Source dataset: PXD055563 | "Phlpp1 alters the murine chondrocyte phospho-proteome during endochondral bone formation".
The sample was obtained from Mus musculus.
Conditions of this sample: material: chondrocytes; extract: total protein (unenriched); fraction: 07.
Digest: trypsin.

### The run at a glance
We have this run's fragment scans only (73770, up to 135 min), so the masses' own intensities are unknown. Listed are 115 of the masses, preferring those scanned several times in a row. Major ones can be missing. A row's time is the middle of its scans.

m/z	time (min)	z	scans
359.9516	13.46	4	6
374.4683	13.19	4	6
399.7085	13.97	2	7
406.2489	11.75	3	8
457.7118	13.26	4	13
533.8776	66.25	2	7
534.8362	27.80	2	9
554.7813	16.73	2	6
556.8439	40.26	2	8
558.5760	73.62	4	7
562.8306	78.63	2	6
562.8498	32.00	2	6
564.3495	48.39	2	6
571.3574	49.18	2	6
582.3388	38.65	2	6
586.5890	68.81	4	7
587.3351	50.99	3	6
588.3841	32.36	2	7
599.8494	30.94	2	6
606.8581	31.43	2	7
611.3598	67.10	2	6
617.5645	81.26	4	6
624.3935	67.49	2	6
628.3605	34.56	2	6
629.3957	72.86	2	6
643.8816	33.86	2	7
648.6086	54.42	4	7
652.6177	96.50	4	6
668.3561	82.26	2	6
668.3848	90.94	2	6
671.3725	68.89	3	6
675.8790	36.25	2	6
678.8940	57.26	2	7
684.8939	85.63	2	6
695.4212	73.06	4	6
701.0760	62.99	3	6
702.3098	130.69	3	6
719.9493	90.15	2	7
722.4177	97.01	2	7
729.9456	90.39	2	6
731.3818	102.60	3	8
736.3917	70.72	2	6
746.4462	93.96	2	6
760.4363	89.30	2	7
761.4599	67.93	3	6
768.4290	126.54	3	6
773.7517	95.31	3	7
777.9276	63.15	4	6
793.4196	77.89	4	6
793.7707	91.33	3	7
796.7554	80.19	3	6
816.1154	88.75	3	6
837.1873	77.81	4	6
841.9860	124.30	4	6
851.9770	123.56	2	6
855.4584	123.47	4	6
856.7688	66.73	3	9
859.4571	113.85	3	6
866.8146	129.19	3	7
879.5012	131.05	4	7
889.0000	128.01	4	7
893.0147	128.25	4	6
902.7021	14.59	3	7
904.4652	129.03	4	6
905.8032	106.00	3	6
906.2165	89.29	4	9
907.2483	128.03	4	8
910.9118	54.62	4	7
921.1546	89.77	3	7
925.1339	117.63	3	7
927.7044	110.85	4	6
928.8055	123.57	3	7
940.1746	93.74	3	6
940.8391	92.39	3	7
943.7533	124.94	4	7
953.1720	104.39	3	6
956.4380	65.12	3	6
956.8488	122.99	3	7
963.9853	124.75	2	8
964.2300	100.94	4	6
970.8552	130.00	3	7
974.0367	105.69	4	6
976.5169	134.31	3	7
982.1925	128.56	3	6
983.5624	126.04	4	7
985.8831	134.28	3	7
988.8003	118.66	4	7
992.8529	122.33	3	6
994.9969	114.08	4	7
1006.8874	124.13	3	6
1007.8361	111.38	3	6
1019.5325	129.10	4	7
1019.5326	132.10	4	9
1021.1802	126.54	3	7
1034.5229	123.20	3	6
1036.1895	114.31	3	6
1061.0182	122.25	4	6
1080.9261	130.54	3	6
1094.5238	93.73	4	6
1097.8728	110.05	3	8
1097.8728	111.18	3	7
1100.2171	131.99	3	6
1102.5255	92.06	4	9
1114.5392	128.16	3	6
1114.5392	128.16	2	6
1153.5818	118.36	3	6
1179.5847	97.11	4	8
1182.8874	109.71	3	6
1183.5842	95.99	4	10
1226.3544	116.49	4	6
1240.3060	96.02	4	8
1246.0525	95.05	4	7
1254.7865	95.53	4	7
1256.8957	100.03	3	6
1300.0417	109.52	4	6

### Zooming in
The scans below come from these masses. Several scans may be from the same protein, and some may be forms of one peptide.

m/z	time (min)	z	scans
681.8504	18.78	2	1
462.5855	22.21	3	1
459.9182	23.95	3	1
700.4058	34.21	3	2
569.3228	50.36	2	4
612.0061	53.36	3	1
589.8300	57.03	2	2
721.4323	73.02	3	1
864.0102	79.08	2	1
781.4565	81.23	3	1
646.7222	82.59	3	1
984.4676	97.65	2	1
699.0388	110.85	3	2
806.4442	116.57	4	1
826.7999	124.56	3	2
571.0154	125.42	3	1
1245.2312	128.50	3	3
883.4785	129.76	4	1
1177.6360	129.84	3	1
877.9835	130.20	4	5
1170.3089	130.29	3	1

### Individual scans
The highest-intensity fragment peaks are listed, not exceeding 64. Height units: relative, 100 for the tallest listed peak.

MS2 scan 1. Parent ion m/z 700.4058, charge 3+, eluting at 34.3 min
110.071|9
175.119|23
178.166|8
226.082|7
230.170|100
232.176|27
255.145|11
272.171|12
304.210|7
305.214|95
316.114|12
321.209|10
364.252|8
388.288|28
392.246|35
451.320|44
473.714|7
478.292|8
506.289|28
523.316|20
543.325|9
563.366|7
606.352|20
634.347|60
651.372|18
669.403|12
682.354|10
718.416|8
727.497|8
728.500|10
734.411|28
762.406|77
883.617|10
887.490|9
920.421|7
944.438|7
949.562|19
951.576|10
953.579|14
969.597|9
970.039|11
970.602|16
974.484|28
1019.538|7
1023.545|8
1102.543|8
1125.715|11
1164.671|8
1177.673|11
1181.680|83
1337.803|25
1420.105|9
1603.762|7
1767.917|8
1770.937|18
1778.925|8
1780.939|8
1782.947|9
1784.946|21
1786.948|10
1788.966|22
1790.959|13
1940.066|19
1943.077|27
Assignments:
451.320 → y1 +K[+304.2071]
883.617 → y2 +K[+304.2071]
1125.715 → y4 +QN
563.366 → y4^2
1337.803 → y6 +PD
669.403 → y6^2
392.246 → b1 +[+304.2071]-S
506.289 → b2 +N
634.347 → b3 +Q
762.406 → b4 +Q
974.484 → b6 +PD
1102.543 → b7 +Q
364.252 → a1
478.292 → a2
606.352 → a3
734.411 → a4
887.490 → internal PDQNK[+304.2071]
305.214 → tag ion
Candidate: [+304.2071]-SNQQPDQNK[+304.2071]K[+304.2071]
Confidence in the match: secure, 99%
Source protein: RIKEN cDNA 4930523C07 gene (4930523C07Rik, E9Q2T4)

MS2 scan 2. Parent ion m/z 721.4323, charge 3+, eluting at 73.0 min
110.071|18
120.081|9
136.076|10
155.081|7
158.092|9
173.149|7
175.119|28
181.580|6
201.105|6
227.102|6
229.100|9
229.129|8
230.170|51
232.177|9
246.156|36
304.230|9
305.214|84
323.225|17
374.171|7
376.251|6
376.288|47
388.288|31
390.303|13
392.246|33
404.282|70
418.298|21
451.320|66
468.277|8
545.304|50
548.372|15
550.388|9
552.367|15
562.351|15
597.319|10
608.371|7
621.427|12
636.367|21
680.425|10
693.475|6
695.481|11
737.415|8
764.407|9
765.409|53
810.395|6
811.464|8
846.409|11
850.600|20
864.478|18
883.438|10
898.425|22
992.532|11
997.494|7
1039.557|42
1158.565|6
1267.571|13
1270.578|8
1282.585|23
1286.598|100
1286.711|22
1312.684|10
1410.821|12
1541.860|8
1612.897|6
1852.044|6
Assignments:
451.320 → y1 +K[+304.2071]
550.388 → y2 +V
621.427 → y3 +A
1312.684 → y9
418.298 → b1 +[+304.2071]-L
850.600 → b2 +K[+304.2071]
1410.821 → b7
1541.860 → b8 +M
1612.897 → b9 +A
864.478 → y5-NH3
390.303 → a1
136.076 → imm. Y
305.214 → tag ion
Candidate: [+304.2071]-LK[+304.2071]PYGNEMAVK[+304.2071]
Confidence in the match: secure, 99%
Source protein: Adenylosuccinate lyase (Adsl, P54822)

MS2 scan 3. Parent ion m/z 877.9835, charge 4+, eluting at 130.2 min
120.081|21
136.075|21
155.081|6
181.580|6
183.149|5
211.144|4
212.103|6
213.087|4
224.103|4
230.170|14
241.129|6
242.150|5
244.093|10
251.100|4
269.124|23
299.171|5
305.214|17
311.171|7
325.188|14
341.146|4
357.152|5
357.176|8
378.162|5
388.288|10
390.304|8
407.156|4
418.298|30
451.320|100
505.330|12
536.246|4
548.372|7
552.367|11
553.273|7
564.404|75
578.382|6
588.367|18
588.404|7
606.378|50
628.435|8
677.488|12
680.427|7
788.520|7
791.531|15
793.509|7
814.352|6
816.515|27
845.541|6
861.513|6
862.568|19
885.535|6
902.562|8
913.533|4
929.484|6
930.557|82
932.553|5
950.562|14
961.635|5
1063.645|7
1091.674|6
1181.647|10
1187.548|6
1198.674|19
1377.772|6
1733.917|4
Assignments:
451.320 → y1 +K[+304.2071]
564.404 → y2 +L
677.488 → y3 +L
791.531 → y4 +N
862.568 → y5 +A
961.635 → y6 +V
418.298 → b1 +[+304.2071]-I
505.330 → b2 +S
606.378 → b3 +T
816.515 → b5 +PL
930.557 → b6 +N
1198.674 → b9 +PGN
845.541 → y5-NH3
588.367 → b3-H2O
913.533 → b6-NH3
1181.647 → b9-NH3
1377.772 → b11-NH3
1733.917 → b14-NH3
390.304 → a1
578.382 → a3
788.520 → a5
902.562 → a6
155.081 → internal PG
183.149 → internal PL-CO
211.144 → internal PL
212.103 → internal NP
242.150 → internal IQ
244.093 → internal QD
269.124 → internal NPG
299.171 → internal ANL
311.171 → internal NPV
325.188 → internal PLN
357.152 → internal NNQ
357.176 → internal IQD
407.156 → internal QDY
553.273 → internal PVNNQ
120.081 → imm. F
136.075 → imm. Y
305.214 → tag ion
Candidate: [+304.2071]-ISTPLNPGNPVNNQMFIQDYVANLLK[+304.2071]
Confidence in the match: probable, 90%
Source protein: Exportin-1 (Xpo1, Q6P5F9)

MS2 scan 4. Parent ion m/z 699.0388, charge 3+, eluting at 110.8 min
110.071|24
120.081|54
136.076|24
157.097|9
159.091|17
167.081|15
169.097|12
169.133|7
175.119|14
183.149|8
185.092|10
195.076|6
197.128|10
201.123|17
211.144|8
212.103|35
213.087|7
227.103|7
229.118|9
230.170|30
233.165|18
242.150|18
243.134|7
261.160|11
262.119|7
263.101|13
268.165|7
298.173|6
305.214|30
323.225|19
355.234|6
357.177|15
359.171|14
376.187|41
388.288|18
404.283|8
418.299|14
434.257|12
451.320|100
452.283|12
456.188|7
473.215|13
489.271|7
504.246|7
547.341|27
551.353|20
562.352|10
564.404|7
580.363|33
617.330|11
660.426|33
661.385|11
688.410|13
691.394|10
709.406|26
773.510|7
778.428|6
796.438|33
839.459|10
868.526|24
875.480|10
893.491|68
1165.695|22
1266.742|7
Assignments:
451.320 → y1 +K[+304.2071]
580.363 → y2 +E
709.406 → y3 +E
796.438 → y4 +S
893.491 → y5 +P
261.160 → b2 +IF
376.187 → b3 +D
489.271 → b4 +L
617.330 → b5 +Q
562.352 → y2-H2O
691.394 → y3-H2O
778.428 → y4-H2O
875.480 → y5-H2O
233.165 → a2
355.234 → internal LQL
357.177 → internal DLQ
359.171 → internal PNF
473.215 → internal PNFN
504.246 → internal FDLQ
120.081 → imm. F
305.214 → tag ion
Candidate: IFDLQLPNFNPSEEK[+304.2071]
Confidence in the match: secure, 99%
Source protein: Prostacyclin synthase (Ptgis, O35074)

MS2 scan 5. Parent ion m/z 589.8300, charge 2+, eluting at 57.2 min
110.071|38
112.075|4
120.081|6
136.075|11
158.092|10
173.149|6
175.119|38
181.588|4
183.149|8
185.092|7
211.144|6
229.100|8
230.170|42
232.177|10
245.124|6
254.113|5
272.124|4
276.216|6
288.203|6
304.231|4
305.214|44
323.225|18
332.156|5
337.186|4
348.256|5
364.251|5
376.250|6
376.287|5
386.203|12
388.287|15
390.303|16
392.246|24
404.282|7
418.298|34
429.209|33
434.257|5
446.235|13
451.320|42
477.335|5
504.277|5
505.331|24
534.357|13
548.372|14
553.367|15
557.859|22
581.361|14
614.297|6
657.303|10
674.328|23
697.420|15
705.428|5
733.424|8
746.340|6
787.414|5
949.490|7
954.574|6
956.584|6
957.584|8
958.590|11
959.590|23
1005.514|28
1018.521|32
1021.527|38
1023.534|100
Assignments:
175.119 → y1 +R
446.235 → y4 +PSS
674.328 → y6 +PM
787.414 → y7 +I
392.246 → b1 +[+304.2071]-S
505.331 → b2 +I
733.424 → b4 +PM
158.092 → y1-NH3
245.124 → y2-NH3
332.156 → y3-NH3
429.209 → y4-NH3
657.303 → y6-NH3
364.251 → a1
477.335 → a2
705.428 → a4
254.113 → internal PSS-H2O
272.124 → internal PSS
305.214 → tag ion
Candidate: [+304.2071]-SIPMPSSR
Confidence in the match: uncertain, 55%
Source protein: Insulin receptor substrate 1 (Irs1, P35569), if the peptide is right

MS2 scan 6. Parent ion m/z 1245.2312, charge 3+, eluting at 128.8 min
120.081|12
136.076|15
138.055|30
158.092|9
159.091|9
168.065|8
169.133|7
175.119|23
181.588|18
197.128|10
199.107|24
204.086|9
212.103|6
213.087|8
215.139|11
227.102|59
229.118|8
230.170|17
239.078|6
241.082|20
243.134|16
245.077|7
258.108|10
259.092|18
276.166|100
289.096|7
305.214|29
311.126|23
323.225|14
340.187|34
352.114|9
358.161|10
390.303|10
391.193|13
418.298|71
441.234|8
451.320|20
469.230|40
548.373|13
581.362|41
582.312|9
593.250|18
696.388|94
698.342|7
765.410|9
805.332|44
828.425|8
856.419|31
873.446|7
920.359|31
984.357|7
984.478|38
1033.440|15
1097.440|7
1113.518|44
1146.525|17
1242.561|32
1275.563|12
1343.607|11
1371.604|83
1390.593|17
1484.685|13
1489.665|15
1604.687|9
Assignments:
175.119 → y1 +R
276.166 → y2 +T
391.193 → y3 +D
593.250 → y5 +SD
984.357 → y8 +DM[+15.9949]E
1097.440 → y9 +L
418.298 → b1 +[+304.2071]-L
581.362 → b2 +Y
696.388 → b3 +D
856.419 → b4 +C[+57.0215]
984.478 → b5 +Q
1113.518 → b6 +E
1242.561 → b7 +E
1371.604 → b8 +E
1484.685 → b9 +I
158.092 → y1-NH3
805.332 → y7-CH4SO
920.359 → y8-CH4SO
1033.440 → y9-CH4SO
1146.525 → y10-CH4SO
1275.563 → y11-CH4SO
1390.593 → y12-CH4SO
1489.665 → y13-CH4SO
1604.687 → y14-CH4SO
390.303 → a1
828.425 → a4
1343.607 → a8
199.107 → internal PE-CO
215.139 → internal EI-CO
227.102 → internal PE
229.118 → internal ID
241.082 → internal EE-H2O
243.134 → internal EI
245.077 → internal DE
258.108 → internal QE
259.092 → internal EE
289.096 → internal C[+57.0215]Q
340.187 → internal EIP
358.161 → internal EID
469.230 → internal EEIP
582.312 → internal PELEI
136.076 → imm. Y
305.214 → tag ion
Candidate: [+304.2071]-LYDC[+57.0215]QEEEIPELEIDVDELLDM[+15.9949]ESDDTR
Confidence in the match: secure, 99%
Source protein: Protein phosphatase 1 regulatory subunit 14B (Ppp1r14b, Q62084)

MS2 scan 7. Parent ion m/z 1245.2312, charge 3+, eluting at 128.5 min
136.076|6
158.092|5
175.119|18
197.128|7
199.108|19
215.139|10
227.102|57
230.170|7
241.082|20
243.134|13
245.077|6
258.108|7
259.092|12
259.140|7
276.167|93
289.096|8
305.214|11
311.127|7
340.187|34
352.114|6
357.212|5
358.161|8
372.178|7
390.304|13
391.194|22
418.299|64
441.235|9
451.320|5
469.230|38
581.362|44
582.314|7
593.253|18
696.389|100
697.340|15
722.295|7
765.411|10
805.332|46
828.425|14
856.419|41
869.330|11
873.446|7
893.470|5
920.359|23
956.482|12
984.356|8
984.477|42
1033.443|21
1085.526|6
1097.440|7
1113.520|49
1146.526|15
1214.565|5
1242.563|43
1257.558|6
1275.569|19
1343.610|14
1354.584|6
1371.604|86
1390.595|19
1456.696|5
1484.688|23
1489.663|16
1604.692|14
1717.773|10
The same precursor as scan 6 and at about the same time. Shared peaks include scan 6's b8, b9, y1, y2, y3, y5, y8 and y9.
Assignments:
175.119 → y1 +R
276.167 → y2 +T
391.194 → y3 +D
593.253 → y5 +SD
722.295 → y6 +E
869.330 → y7 +M[+15.9949]
984.356 → y8 +D
1097.440 → y9 +L
418.299 → b1 +[+304.2071]-L
581.362 → b2 +Y
696.389 → b3 +D
856.419 → b4 +C[+57.0215]
984.477 → b5 +Q
1113.520 → b6 +E
1242.563 → b7 +E
1371.604 → b8 +E
1484.688 → b9 +I
158.092 → y1-NH3
259.140 → y2-NH3
805.332 → y7-CH4SO
920.359 → y8-CH4SO
1033.443 → y9-CH4SO
1146.526 → y10-CH4SO
1275.569 → y11-CH4SO
1390.595 → y12-CH4SO
1489.663 → y13-CH4SO
1604.692 → y14-CH4SO
1717.773 → y15-CH4SO
1354.584 → b8-NH3
390.304 → a1
828.425 → a4
956.482 → a5
1085.526 → a6
1214.565 → a7
1343.610 → a8
1456.696 → a9
199.108 → internal PE-CO
215.139 → internal EI-CO
227.102 → internal PE
241.082 → internal EE-H2O
243.134 → internal EI
245.077 → internal DE
258.108 → internal QE
259.092 → internal EE
289.096 → internal C[+57.0215]Q
340.187 → internal EIP
358.161 → internal EID
372.178 → internal EEI
469.230 → internal EEIP
582.314 → internal PELEI
697.340 → internal PELEID
136.076 → imm. Y
305.214 → tag ion
Candidate: [+304.2071]-LYDC[+57.0215]QEEEIPELEIDVDELLDM[+15.9949]ESDDTR
Confidence in the match: secure, 99%
Source protein: Protein phosphatase 1 regulatory subunit 14B (Ppp1r14b, Q62084)

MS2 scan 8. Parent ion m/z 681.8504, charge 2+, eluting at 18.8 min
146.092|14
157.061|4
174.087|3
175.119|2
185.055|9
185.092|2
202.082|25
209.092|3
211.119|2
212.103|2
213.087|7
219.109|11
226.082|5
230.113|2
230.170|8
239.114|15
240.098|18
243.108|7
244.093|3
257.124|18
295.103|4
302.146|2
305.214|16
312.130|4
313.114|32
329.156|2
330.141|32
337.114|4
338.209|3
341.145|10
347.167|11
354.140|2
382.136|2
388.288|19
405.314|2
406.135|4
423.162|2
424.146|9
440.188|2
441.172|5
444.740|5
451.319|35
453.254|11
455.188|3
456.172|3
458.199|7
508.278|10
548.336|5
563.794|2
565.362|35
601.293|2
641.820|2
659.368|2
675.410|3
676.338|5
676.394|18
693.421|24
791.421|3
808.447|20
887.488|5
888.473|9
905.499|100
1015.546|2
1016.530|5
Assignments:
451.319 → y1 +K[+304.2071]
565.362 → y2 +N
693.421 → y3 +Q
808.447 → y4 +D
905.499 → y5 +P
453.254 → y5^2
202.082 → b2 +SN
330.141 → b3 +Q
458.199 → b4 +Q
548.336 → y2-NH3
675.410 → y3-H2O
676.394 → y3-NH3
791.421 → y4-NH3
887.488 → y5-H2O
888.473 → y5-NH3
444.740 → y5-NH3^2
1015.546 → y6-H2O
1016.530 → y6-NH3
508.278 → y6-H2O^2
185.055 → b2-NH3
312.130 → b3-H2O
313.114 → b3-NH3
440.188 → b4-H2O
441.172 → b4-NH3
174.087 → a2
302.146 → a3
185.092 → internal PD-CO
213.087 → internal PD
243.108 → internal NQ
244.093 → internal DQ
257.124 → internal QQ
341.145 → internal QPD
455.188 → internal PDQN
305.214 → tag ion
Candidate: SNQQPDQNK[+304.2071]
Confidence in the match: secure, 99%
Source protein: RIKEN cDNA 4930523C07 gene (4930523C07Rik, E9Q2T4)

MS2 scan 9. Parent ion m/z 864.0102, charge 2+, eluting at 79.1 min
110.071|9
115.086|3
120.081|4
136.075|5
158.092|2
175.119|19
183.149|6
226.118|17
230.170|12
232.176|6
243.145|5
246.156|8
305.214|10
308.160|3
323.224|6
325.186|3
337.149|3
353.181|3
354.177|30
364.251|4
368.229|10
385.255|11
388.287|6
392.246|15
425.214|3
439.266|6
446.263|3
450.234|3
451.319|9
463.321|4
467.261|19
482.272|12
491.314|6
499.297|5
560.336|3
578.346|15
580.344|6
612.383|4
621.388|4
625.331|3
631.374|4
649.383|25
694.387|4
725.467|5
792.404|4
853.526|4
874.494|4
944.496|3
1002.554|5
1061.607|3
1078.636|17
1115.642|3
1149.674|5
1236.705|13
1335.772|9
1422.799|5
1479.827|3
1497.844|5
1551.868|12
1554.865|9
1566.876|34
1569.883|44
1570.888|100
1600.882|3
Assignments:
175.119 → y1 +R
385.255 → y3 +PI
499.297 → y4 +N
612.383 → y5 +I
725.467 → y6 +I
853.526 → y7 +Q
1078.636 → y9 +PQ
1149.674 → y10 +A
1236.705 → y11 +S
1335.772 → y12 +V
392.246 → b1 +[+304.2071]-S
491.314 → b2 +V
578.346 → b3 +S
649.383 → b4 +A
874.494 → b6 +PQ
1002.554 → b7 +Q
1115.642 → b8 +I
158.092 → y1-NH3
368.229 → y3-NH3
482.272 → y4-NH3
1061.607 → y9-NH3
560.336 → b3-H2O
631.374 → b4-H2O
1422.799 → b11-NH3
364.251 → a1
463.321 → a2
621.388 → a4
325.186 → internal INP
354.177 → internal PQQ
425.214 → internal APQQ
467.261 → internal PQQI
580.344 → internal PQQII
694.387 → internal PQQIIN
305.214 → tag ion
Candidate: [+304.2071]-SVSAPQQIINPIR
Confidence in the match: secure, 99%
Source protein: Insulin receptor substrate 1 (Irs1, P35569)

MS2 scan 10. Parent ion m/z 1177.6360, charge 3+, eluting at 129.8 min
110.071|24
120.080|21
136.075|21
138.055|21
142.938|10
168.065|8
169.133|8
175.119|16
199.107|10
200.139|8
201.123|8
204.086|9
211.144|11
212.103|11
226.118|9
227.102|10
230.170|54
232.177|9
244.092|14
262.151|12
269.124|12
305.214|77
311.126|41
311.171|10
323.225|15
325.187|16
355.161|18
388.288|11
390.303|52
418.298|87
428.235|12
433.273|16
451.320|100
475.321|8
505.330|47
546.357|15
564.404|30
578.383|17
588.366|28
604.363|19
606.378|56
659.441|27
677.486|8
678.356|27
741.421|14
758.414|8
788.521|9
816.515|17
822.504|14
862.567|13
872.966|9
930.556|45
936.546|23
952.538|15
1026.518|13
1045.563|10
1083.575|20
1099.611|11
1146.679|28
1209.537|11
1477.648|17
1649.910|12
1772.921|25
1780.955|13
Assignments:
451.320 → y1 +K[+304.2071]
564.404 → y2 +L
677.486 → y3 +L
862.567 → y5 +AN
1649.910 → y11
1780.955 → y12 +M
418.298 → b1 +[+304.2071]-I
505.330 → b2 +S
606.378 → b3 +T
816.515 → b5 +PL
930.556 → b6 +N
588.366 → b3-H2O
390.303 → a1
578.383 → a3
788.521 → a5
199.107 → internal TP
211.144 → internal PL
212.103 → internal NP
269.124 → internal NPG
311.171 → internal NPV
325.187 → internal PLN
120.080 → imm. F
136.075 → imm. Y
305.214 → tag ion
Candidate: [+304.2071]-ISTPLNPGNPVNNQMFIQDYVANLLK[+304.2071] with a sodium ion in place of a proton (+21.982 Da) (unlocalised)
Confidence in the match: uncertain, 40%
Source protein: Exportin-1 (Xpo1, Q6P5F9), if the peptide is right

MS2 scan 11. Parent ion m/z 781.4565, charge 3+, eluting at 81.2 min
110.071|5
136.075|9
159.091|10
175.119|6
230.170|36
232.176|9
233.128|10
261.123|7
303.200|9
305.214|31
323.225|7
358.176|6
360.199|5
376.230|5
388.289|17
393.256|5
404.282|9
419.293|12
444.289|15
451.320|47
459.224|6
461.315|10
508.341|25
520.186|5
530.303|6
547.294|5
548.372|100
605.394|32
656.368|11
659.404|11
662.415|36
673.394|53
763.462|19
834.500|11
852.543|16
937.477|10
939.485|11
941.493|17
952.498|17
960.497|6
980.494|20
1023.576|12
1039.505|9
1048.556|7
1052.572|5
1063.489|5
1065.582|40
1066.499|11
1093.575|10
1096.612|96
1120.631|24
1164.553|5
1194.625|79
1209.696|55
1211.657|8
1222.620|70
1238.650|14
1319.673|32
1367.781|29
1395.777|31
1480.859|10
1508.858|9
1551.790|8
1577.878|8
Assignments:
451.320 → y1 +K[+304.2071]
548.372 → y2 +P
834.500 → y5 +SAQ
852.543 → b2 +[+304.2071]-K[+304.2071]D
1096.612 → b4 +ED
1209.696 → b5 +L
1395.777 → b6 +W
1508.858 → b7 +I
659.404 → y3-NH3
1577.878 → b8-H2O
1367.781 → a6
1480.859 → a7
159.091 → imm. W
305.214 → tag ion
Candidate: [+304.2071]-K[+304.2071]DEDLWISAQPK[+304.2071]
Confidence in the match: secure, 98%
Source protein: RIKEN cDNA 4930523C07 gene (4930523C07Rik, E9Q2T4)

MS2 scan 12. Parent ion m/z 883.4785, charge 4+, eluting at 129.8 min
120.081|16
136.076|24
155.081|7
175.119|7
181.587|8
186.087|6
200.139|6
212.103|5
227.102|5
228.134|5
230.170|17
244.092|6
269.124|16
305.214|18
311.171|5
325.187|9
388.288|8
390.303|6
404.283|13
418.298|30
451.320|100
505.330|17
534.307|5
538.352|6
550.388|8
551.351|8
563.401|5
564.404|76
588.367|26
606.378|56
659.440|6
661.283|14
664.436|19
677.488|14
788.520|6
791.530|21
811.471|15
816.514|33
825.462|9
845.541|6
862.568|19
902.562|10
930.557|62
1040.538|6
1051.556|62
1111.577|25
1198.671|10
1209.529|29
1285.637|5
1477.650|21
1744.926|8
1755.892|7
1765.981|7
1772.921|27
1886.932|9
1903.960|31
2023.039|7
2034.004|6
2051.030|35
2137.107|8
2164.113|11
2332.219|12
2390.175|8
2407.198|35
Assignments: nothing assigned
Candidate: not identified

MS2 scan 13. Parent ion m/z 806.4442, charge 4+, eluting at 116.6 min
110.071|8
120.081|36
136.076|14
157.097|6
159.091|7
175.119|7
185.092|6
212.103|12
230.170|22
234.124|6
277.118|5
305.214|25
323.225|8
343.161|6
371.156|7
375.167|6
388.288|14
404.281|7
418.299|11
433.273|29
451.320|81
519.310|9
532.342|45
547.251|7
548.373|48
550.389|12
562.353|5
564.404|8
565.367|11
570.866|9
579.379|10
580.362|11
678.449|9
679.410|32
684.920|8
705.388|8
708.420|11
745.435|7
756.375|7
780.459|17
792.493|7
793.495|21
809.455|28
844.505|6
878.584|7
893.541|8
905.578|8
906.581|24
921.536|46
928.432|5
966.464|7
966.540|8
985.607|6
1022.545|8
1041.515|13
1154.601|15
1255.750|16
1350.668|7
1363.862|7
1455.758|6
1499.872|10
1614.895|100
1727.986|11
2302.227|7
Assignments:
451.320 → y1 +K[+304.2071]
579.379 → y2 +Q
708.420 → y3 +E
570.866 → y4^2 +K[+304.2071]
1255.750 → y5 +D
684.920 → y6^2 +I
1499.872 → y7 +M
1614.895 → y8 +D
1727.986 → y9 +L
966.540 → y11^2 +GF
2302.227 → y15
433.273 → b1 +[+304.2071]-Q
532.342 → b2 +V
679.410 → b3 +F
921.536 → b5 +EI
562.353 → y2-NH3
1022.545 → y12-NH3^2
893.541 → a5
157.097 → internal PS-CO
185.092 → internal PS
277.118 → internal FE
371.156 → internal PSGE
120.081 → imm. F
305.214 → tag ion
Candidate: [+304.2071]-QVFEIPSGEGFLDMIDK[+304.2071]EQK[+304.2071]
Confidence in the match: secure, 98%
Source protein: Phosducin-like protein (Pdcl, Q9DBX2)

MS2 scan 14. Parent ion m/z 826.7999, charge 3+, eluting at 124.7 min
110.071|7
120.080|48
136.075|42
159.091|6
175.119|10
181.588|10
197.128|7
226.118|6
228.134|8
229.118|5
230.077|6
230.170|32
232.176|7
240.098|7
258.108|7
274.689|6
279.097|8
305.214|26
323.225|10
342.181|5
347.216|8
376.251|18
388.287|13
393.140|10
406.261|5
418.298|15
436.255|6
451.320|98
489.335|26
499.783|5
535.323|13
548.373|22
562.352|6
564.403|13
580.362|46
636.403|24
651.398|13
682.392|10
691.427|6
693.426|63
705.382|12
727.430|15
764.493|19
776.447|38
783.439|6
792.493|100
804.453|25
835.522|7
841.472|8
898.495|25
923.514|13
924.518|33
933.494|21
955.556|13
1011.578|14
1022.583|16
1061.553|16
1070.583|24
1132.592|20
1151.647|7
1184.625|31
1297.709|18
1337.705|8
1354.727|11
Assignments:
451.320 → y1 +K[+304.2071]
580.362 → y2 +E
727.430 → y3 +F
841.472 → y4 +N
898.495 → y5 +G
1011.578 → y6 +L
376.251 → b1 +[+304.2071]-A
489.335 → b2 +L
636.403 → b3 +F
693.426 → b4 +G
792.493 → b5 +V
955.556 → b6 +Y
1070.583 → b7 +D
1184.625 → b8 +N
1297.709 → b9 +I
1354.727 → b10 +G
562.352 → y2-H2O
1337.705 → b10-NH3
764.493 → a5
228.134 → internal NI
230.077 → internal DN
279.097 → internal YD
393.140 → internal YDN
120.080 → imm. F
136.075 → imm. Y
305.214 → tag ion
Candidate: [+304.2071]-ALFGVYDNIGILGNFEK[+304.2071]
Confidence in the match: secure, 99%
Source protein: Large ribosomal subunit protein mL51 (Mrpl51, Q9CPY1)
Looks chimeric with: [+304.2071]-NATNVEQAFMTMAAEIK[+304.2071]/3 at m/z 826.44, with y2 564.403, b4 705.382, b5 804.453, y5 835.522, b6 933.494, b7 1061.553, b8 1132.592

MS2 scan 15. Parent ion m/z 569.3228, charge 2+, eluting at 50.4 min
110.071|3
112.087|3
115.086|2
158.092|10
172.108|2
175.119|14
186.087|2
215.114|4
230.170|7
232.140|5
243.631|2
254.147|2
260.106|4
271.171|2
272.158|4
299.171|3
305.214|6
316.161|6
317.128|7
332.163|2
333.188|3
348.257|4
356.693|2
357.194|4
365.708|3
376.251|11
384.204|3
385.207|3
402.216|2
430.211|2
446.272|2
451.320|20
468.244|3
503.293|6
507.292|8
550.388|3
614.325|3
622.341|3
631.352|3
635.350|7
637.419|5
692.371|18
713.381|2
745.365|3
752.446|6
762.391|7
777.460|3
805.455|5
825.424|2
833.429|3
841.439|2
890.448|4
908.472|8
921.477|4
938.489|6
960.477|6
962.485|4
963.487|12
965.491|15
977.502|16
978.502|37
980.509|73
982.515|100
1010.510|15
Assignments:
175.119 → y1 +R
232.140 → y2 +G
333.188 → y3 +T
446.272 → y4 +L
503.293 → y5 +G
631.352 → y6 +Q
762.391 → y7 +M
376.251 → b1 +[+304.2071]-A
507.292 → b2 +M
635.350 → b3 +Q
692.371 → b4 +G
805.455 → b5 +L
158.092 → y1-NH3
215.114 → y2-NH3
316.161 → y3-NH3
614.325 → y6-NH3
745.365 → y7-NH3
348.257 → a1
777.460 → a5
272.158 → internal GLT
299.171 → internal QGL
317.128 → internal MQG
430.211 → internal MQGL
112.087 → imm. R-NH3
305.214 → tag ion
Candidate: [+304.2071]-AMQGLTGR
Confidence in the match: secure, 99%
Source protein: Splicing factor U2AF 65 kDa subunit (U2af2, P26369)

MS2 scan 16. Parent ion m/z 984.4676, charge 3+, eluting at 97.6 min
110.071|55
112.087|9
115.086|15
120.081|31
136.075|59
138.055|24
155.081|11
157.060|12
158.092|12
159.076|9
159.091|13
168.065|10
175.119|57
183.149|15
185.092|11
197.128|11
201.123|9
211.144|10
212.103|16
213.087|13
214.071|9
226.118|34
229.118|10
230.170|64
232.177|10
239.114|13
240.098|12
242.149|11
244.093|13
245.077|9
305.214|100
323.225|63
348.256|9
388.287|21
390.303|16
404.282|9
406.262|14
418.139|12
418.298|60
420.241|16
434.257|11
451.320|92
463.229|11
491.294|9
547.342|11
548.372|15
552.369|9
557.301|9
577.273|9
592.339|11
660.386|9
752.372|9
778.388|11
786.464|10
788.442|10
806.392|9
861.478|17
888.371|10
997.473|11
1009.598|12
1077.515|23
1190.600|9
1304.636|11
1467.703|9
Assignments:
175.119 → y1 +R
660.386 → y5
788.442 → y6 +Q
1077.515 → y8 +C[+57.0215]E
1190.600 → y9 +I
1304.636 → y10 +N
1467.703 → y11 +Y
491.294 → b1 +[+304.2071]-W
592.339 → b2 +T
752.372 → b3 +C[+57.0215]
997.473 → b6 +ASS
158.092 → y1-NH3
418.139 → internal C[+57.0215]EQ
112.087 → imm. R-NH3
136.075 → imm. Y
159.091 → imm. W
305.214 → tag ion
Candidate: [+304.2071]-WTC[+57.0215]ASSSSSPQYNIC[+57.0215]EQMIQIR as its M+1 isotope
Confidence in the match: secure, 99%
Source protein: Cytoplasmic FMR1-interacting protein 1 (Cyfip1, Q7TMB8)

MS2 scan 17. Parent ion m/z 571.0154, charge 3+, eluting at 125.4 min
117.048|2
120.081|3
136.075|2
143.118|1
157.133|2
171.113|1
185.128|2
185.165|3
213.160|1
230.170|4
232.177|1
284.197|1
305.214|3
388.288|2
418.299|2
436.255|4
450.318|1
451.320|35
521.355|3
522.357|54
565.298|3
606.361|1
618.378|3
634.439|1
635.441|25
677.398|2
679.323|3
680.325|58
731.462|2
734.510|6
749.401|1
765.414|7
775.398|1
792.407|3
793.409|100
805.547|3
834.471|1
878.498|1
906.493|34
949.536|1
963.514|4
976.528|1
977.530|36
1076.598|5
Assignments:
451.320 → y1 +K[+304.2071]
522.357 → y2 +A
635.441 → y3 +L
734.510 → y4 +V
805.547 → y5 +A
436.255 → b1 +[+304.2071]-M
565.298 → b2 +E
680.325 → b3 +D
793.409 → b4 +I
906.493 → b5 +L
977.530 → b6 +A
1076.598 → b7 +V
775.398 → b4-H2O
765.414 → a4
878.498 → a5
949.536 → a6
143.118 → internal AV-CO
157.133 → internal LA-CO
171.113 → internal AV
185.128 → internal LA
185.165 → internal VL-CO
213.160 → internal VL
284.197 → internal LAV
305.214 → tag ion
Candidate: [+304.2071]-MEDILAVLAK[+304.2071]
Confidence in the match: secure, 99%
Source protein: ATP-dependent DNA helicase DDX31 (Ddx31, Q6NZQ2)

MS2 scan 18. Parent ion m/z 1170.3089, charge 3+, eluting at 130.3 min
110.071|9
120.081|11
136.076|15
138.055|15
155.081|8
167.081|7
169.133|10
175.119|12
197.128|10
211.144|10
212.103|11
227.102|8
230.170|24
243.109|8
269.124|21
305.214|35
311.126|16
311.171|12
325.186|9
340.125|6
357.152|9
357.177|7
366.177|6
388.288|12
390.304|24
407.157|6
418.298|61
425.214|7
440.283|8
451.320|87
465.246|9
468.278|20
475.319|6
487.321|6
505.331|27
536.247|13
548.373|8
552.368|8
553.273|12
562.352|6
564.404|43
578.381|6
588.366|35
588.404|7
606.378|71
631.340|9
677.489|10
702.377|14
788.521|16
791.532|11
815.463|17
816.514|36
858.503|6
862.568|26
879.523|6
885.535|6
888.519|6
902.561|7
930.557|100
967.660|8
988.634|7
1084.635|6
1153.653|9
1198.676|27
Same neutral mass as scan 3, in a different charge state and at about the same time. Shared peaks include that scan's b5, b6, b9, y1, y2, y3, y4 and y5.
Assignments:
451.320 → y1 +K[+304.2071]
564.404 → y2 +L
677.489 → y3 +L
791.532 → y4 +N
862.568 → y5 +A
418.298 → b1 +[+304.2071]-I
505.331 → b2 +S
606.378 → b3 +T
816.514 → b5 +PL
930.557 → b6 +N
1084.635 → b8 +PG
1198.676 → b9 +N
487.321 → b2-H2O
588.366 → b3-H2O
390.304 → a1
578.381 → a3
788.521 → a5
902.561 → a6
155.081 → internal PG
169.133 → internal PV-CO
197.128 → internal PV
211.144 → internal PL
212.103 → internal NP
243.109 → internal NQ
269.124 → internal NPG
311.171 → internal NPV
325.186 → internal PLN
357.152 → internal NNQ
357.177 → internal IQD
366.177 → internal PGNP
407.157 → internal QDY
425.214 → internal NPVN
465.246 → internal PGNPV
553.273 → internal PVNNQ
120.081 → imm. F
136.076 → imm. Y
305.214 → tag ion
Candidate: [+304.2071]-ISTPLNPGNPVNNQMFIQDYVANLLK[+304.2071]
Confidence in the match: probable, 90%
Source protein: Exportin-1 (Xpo1, Q6P5F9)

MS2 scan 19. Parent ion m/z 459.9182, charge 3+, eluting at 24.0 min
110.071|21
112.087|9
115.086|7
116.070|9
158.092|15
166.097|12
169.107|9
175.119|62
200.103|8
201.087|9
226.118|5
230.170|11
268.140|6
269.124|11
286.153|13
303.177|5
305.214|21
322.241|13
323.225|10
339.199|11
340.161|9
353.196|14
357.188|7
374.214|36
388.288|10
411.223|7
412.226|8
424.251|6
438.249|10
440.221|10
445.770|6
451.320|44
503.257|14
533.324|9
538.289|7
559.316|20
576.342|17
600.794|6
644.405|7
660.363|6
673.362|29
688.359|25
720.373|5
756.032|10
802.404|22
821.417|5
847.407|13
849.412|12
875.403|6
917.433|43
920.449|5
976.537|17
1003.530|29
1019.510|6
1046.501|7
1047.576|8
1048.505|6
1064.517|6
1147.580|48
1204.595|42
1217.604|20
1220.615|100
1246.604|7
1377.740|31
Assignments:
175.119 → y1 +R
303.177 → y2 +Q
374.214 → y3 +A
503.257 → y4 +E
673.362 → y6 +VA
802.404 → y7 +E
268.140 → y7^3
917.433 → y8 +D
576.342 → b2 +[+304.2071]-RD
353.196 → b3^2 +E
438.249 → b5^2 +VA
538.289 → b7^2 +EA
158.092 → y1-NH3
286.153 → y2-NH3
357.188 → y3-NH3
559.316 → b2-NH3
688.359 → b3-NH3
1377.740 → p
112.087 → imm. R-NH3
305.214 → tag ion
Candidate: [+304.2071]-RDEVAEAQR
Confidence in the match: secure, 99%
Source protein: E3 ubiquitin-protein ligase RNF10 (Rnf10, Q3UIW5)

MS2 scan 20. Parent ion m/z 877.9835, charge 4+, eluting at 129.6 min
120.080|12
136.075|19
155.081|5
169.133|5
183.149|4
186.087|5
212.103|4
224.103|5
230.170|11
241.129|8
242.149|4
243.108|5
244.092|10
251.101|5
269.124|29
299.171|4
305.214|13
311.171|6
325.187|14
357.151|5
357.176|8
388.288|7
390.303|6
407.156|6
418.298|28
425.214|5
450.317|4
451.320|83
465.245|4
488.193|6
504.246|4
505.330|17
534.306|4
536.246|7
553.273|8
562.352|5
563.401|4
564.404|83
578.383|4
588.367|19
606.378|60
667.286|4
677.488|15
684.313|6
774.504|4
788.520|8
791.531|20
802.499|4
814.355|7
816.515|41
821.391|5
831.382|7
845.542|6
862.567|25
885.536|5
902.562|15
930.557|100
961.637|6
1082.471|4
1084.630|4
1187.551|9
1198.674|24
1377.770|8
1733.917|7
The same precursor as scan 3. Shared peaks include that scan's b6, b9, y1, y2, y3, y4, y5 and y6.
Assignments:
451.320 → y1 +K[+304.2071]
564.404 → y2 +L
677.488 → y3 +L
791.531 → y4 +N
862.567 → y5 +A
961.637 → y6 +V
418.298 → b1 +[+304.2071]-I
505.330 → b2 +S
606.378 → b3 +T
816.515 → b5 +PL
930.557 → b6 +N
1084.630 → b8 +PG
1198.674 → b9 +N
774.504 → y4-NH3
845.542 → y5-NH3
588.367 → b3-H2O
1377.770 → b11-NH3
1733.917 → b14-NH3
390.303 → a1
578.383 → a3
788.520 → a5
902.562 → a6
155.081 → internal PG
186.087 → internal AN
212.103 → internal NP
242.149 → internal IQ
243.108 → internal NQ
244.092 → internal QD
269.124 → internal NPG
299.171 → internal ANL
311.171 → internal NPV
325.187 → internal PLN
357.151 → internal NNQ
357.176 → internal IQD
407.156 → internal QDY
425.214 → internal NPVN
465.245 → internal PGNPV
488.193 → internal NNQM
504.246 → internal FIQD
553.273 → internal PVNNQ
684.313 → internal PVNNQM
120.080 → imm. F
136.075 → imm. Y
305.214 → tag ion
Candidate: [+304.2071]-ISTPLNPGNPVNNQMFIQDYVANLLK[+304.2071]
Confidence in the match: secure, 99%
Source protein: Exportin-1 (Xpo1, Q6P5F9)

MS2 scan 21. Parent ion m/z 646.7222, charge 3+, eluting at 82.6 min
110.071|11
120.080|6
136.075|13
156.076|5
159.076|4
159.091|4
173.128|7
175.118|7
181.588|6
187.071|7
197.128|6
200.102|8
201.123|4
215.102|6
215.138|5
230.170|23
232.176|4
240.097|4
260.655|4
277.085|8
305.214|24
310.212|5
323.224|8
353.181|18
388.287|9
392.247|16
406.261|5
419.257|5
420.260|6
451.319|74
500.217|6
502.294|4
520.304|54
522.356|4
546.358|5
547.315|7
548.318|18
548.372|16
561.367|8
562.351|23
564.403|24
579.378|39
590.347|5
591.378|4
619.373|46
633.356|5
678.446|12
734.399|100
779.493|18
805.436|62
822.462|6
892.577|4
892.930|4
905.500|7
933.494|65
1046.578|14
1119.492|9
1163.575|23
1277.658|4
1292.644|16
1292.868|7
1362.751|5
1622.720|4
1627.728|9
Assignments:
451.319 → y1 +K[+304.2071]
579.378 → y2 +Q
678.446 → y3 +V
779.493 → y4 +T
892.577 → y5 +L
392.247 → b1 +[+304.2071]-S
520.304 → b2 +Q
619.373 → b3 +V
734.399 → b4 +D
805.436 → b5 +A
933.494 → b6 +Q
1046.578 → b7 +L
561.367 → y2-H2O
562.351 → y2-NH3
502.294 → b2-H2O
591.378 → a3
905.500 → a6
159.076 → internal DA-CO
173.128 → internal TV-CO
187.071 → internal DA
197.128 → internal LT-H2O
200.102 → internal AQ
201.123 → internal TV
215.102 → internal VD
215.138 → internal LT
305.214 → tag ion
Candidate: [+304.2071]-SQVDAQLLTVQK[+304.2071]
Confidence in the match: secure, 99%
Source protein: E3 ubiquitin-protein ligase BRE1B (Rnf40, Q3U319)

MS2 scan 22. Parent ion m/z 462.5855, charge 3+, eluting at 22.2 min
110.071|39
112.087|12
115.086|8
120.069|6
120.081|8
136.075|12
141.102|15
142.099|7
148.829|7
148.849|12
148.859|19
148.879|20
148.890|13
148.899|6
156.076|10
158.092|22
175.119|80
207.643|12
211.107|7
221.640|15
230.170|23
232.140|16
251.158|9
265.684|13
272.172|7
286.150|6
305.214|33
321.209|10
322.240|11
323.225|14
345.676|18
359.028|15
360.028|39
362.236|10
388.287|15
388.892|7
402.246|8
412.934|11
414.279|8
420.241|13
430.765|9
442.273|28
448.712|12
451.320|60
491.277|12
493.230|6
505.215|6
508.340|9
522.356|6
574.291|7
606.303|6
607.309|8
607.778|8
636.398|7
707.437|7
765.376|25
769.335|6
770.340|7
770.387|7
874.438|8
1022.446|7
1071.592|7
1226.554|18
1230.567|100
Assignments: nothing assigned
Candidate: unknown

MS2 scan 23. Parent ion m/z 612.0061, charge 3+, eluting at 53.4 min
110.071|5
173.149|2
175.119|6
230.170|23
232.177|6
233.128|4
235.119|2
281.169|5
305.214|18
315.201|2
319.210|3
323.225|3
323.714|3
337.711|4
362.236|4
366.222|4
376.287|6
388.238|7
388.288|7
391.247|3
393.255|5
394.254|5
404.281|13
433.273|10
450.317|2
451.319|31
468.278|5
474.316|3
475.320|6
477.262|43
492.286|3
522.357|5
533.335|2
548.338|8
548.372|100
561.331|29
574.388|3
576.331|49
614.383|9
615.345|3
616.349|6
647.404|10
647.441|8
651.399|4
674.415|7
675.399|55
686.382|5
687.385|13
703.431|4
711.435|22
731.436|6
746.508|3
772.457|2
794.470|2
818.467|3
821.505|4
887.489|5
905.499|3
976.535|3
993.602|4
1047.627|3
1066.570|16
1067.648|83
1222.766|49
Assignments:
451.319 → y1 +K[+304.2071]
614.383 → y2 +Y
711.435 → y3 +P
433.273 → b1 +[+304.2071]-Q
561.331 → b2 +Q
674.415 → b3 +I
731.436 → b4 +G
818.467 → b5 +S
905.499 → b6 +S
976.535 → b7 +A
794.470 → y4-CH4SO
887.489 → b6-H2O
533.335 → a2
305.214 → tag ion
Candidate: [+304.2071]-QQIGSSAM[+15.9949]PYK[+304.2071]
Confidence in the match: secure, 99%
Source protein: Adenylosuccinate lyase (Adsl, P54822)

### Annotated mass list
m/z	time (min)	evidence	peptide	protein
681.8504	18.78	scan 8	SNQQPDQNK[+304.2071]	RIKEN cDNA 4930523C07 gene (E9Q2T4)
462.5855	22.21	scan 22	not assigned	-
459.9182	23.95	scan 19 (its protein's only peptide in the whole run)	[+304.2071]-RDEVAEAQR	Rnf10 (rests on one peptide)
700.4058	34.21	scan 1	[+304.2071]-SNQQPDQNK[+304.2071]K[+304.2071]	RIKEN cDNA 4930523C07 gene (E9Q2T4)
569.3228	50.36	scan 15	[+304.2071]-AMQGLTGR	U2af2
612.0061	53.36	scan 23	[+304.2071]-QQIGSSAM[+15.9949]PYK[+304.2071]	Adsl
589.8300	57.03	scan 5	[+304.2071]-SIPMPSSR (uncertain)	Irs1, if the peptide is right
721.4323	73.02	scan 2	[+304.2071]-LK[+304.2071]PYGNEMAVK[+304.2071]	Adsl
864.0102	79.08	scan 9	[+304.2071]-SVSAPQQIINPIR	Irs1
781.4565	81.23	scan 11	[+304.2071]-K[+304.2071]DEDLWISAQPK[+304.2071]	RIKEN cDNA 4930523C07 gene (E9Q2T4)
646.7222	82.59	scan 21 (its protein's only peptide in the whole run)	[+304.2071]-SQVDAQLLTVQK[+304.2071]	Rnf40 (rests on one peptide)
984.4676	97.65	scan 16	[+304.2071]-WTC[+57.0215]ASSSSSPQYNIC[+57.0215]EQMIQIR as its M+1 isotope	Cyfip1
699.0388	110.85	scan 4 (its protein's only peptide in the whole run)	IFDLQLPNFNPSEEK[+304.2071]	Ptgis (rests on one peptide)
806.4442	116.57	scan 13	[+304.2071]-QVFEIPSGEGFLDMIDK[+304.2071]EQK[+304.2071]	Pdcl
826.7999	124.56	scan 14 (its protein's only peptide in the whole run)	[+304.2071]-ALFGVYDNIGILGNFEK[+304.2071]	Mrpl51 (rests on one peptide)
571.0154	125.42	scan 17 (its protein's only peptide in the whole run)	[+304.2071]-MEDILAVLAK[+304.2071]	Ddx31 (rests on one peptide)
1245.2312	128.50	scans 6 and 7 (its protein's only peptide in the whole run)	[+304.2071]-LYDC[+57.0215]QEEEIPELEIDVDELLDM[+15.9949]ESDDTR	Ppp1r14b (rests on one peptide)
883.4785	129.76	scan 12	not assigned	-
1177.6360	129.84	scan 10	[+304.2071]-ISTPLNPGNPVNNQMFIQDYVANLLK[+304.2071] with a sodium ion in place of a proton (+21.982 Da) (unlocalised) (only a guess)	Xpo1, if the peptide is right
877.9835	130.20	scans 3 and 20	[+304.2071]-ISTPLNPGNPVNNQMFIQDYVANLLK[+304.2071]	Xpo1
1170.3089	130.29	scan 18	[+304.2071]-ISTPLNPGNPVNNQMFIQDYVANLLK[+304.2071]	Xpo1

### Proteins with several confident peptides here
- Scans 1, 8 and 11: 3 peptides of RIKEN cDNA 4930523C07 gene (4930523C07Rik, E9Q2T4). These scans cover residues 58-67 and 76-87 of its 99 residues.
- Scans 2 and 23: 2 peptides of Adenylosuccinate lyase (Adsl, P54822). These scans cover residues 285-295 and 469-479 of its 484 residues.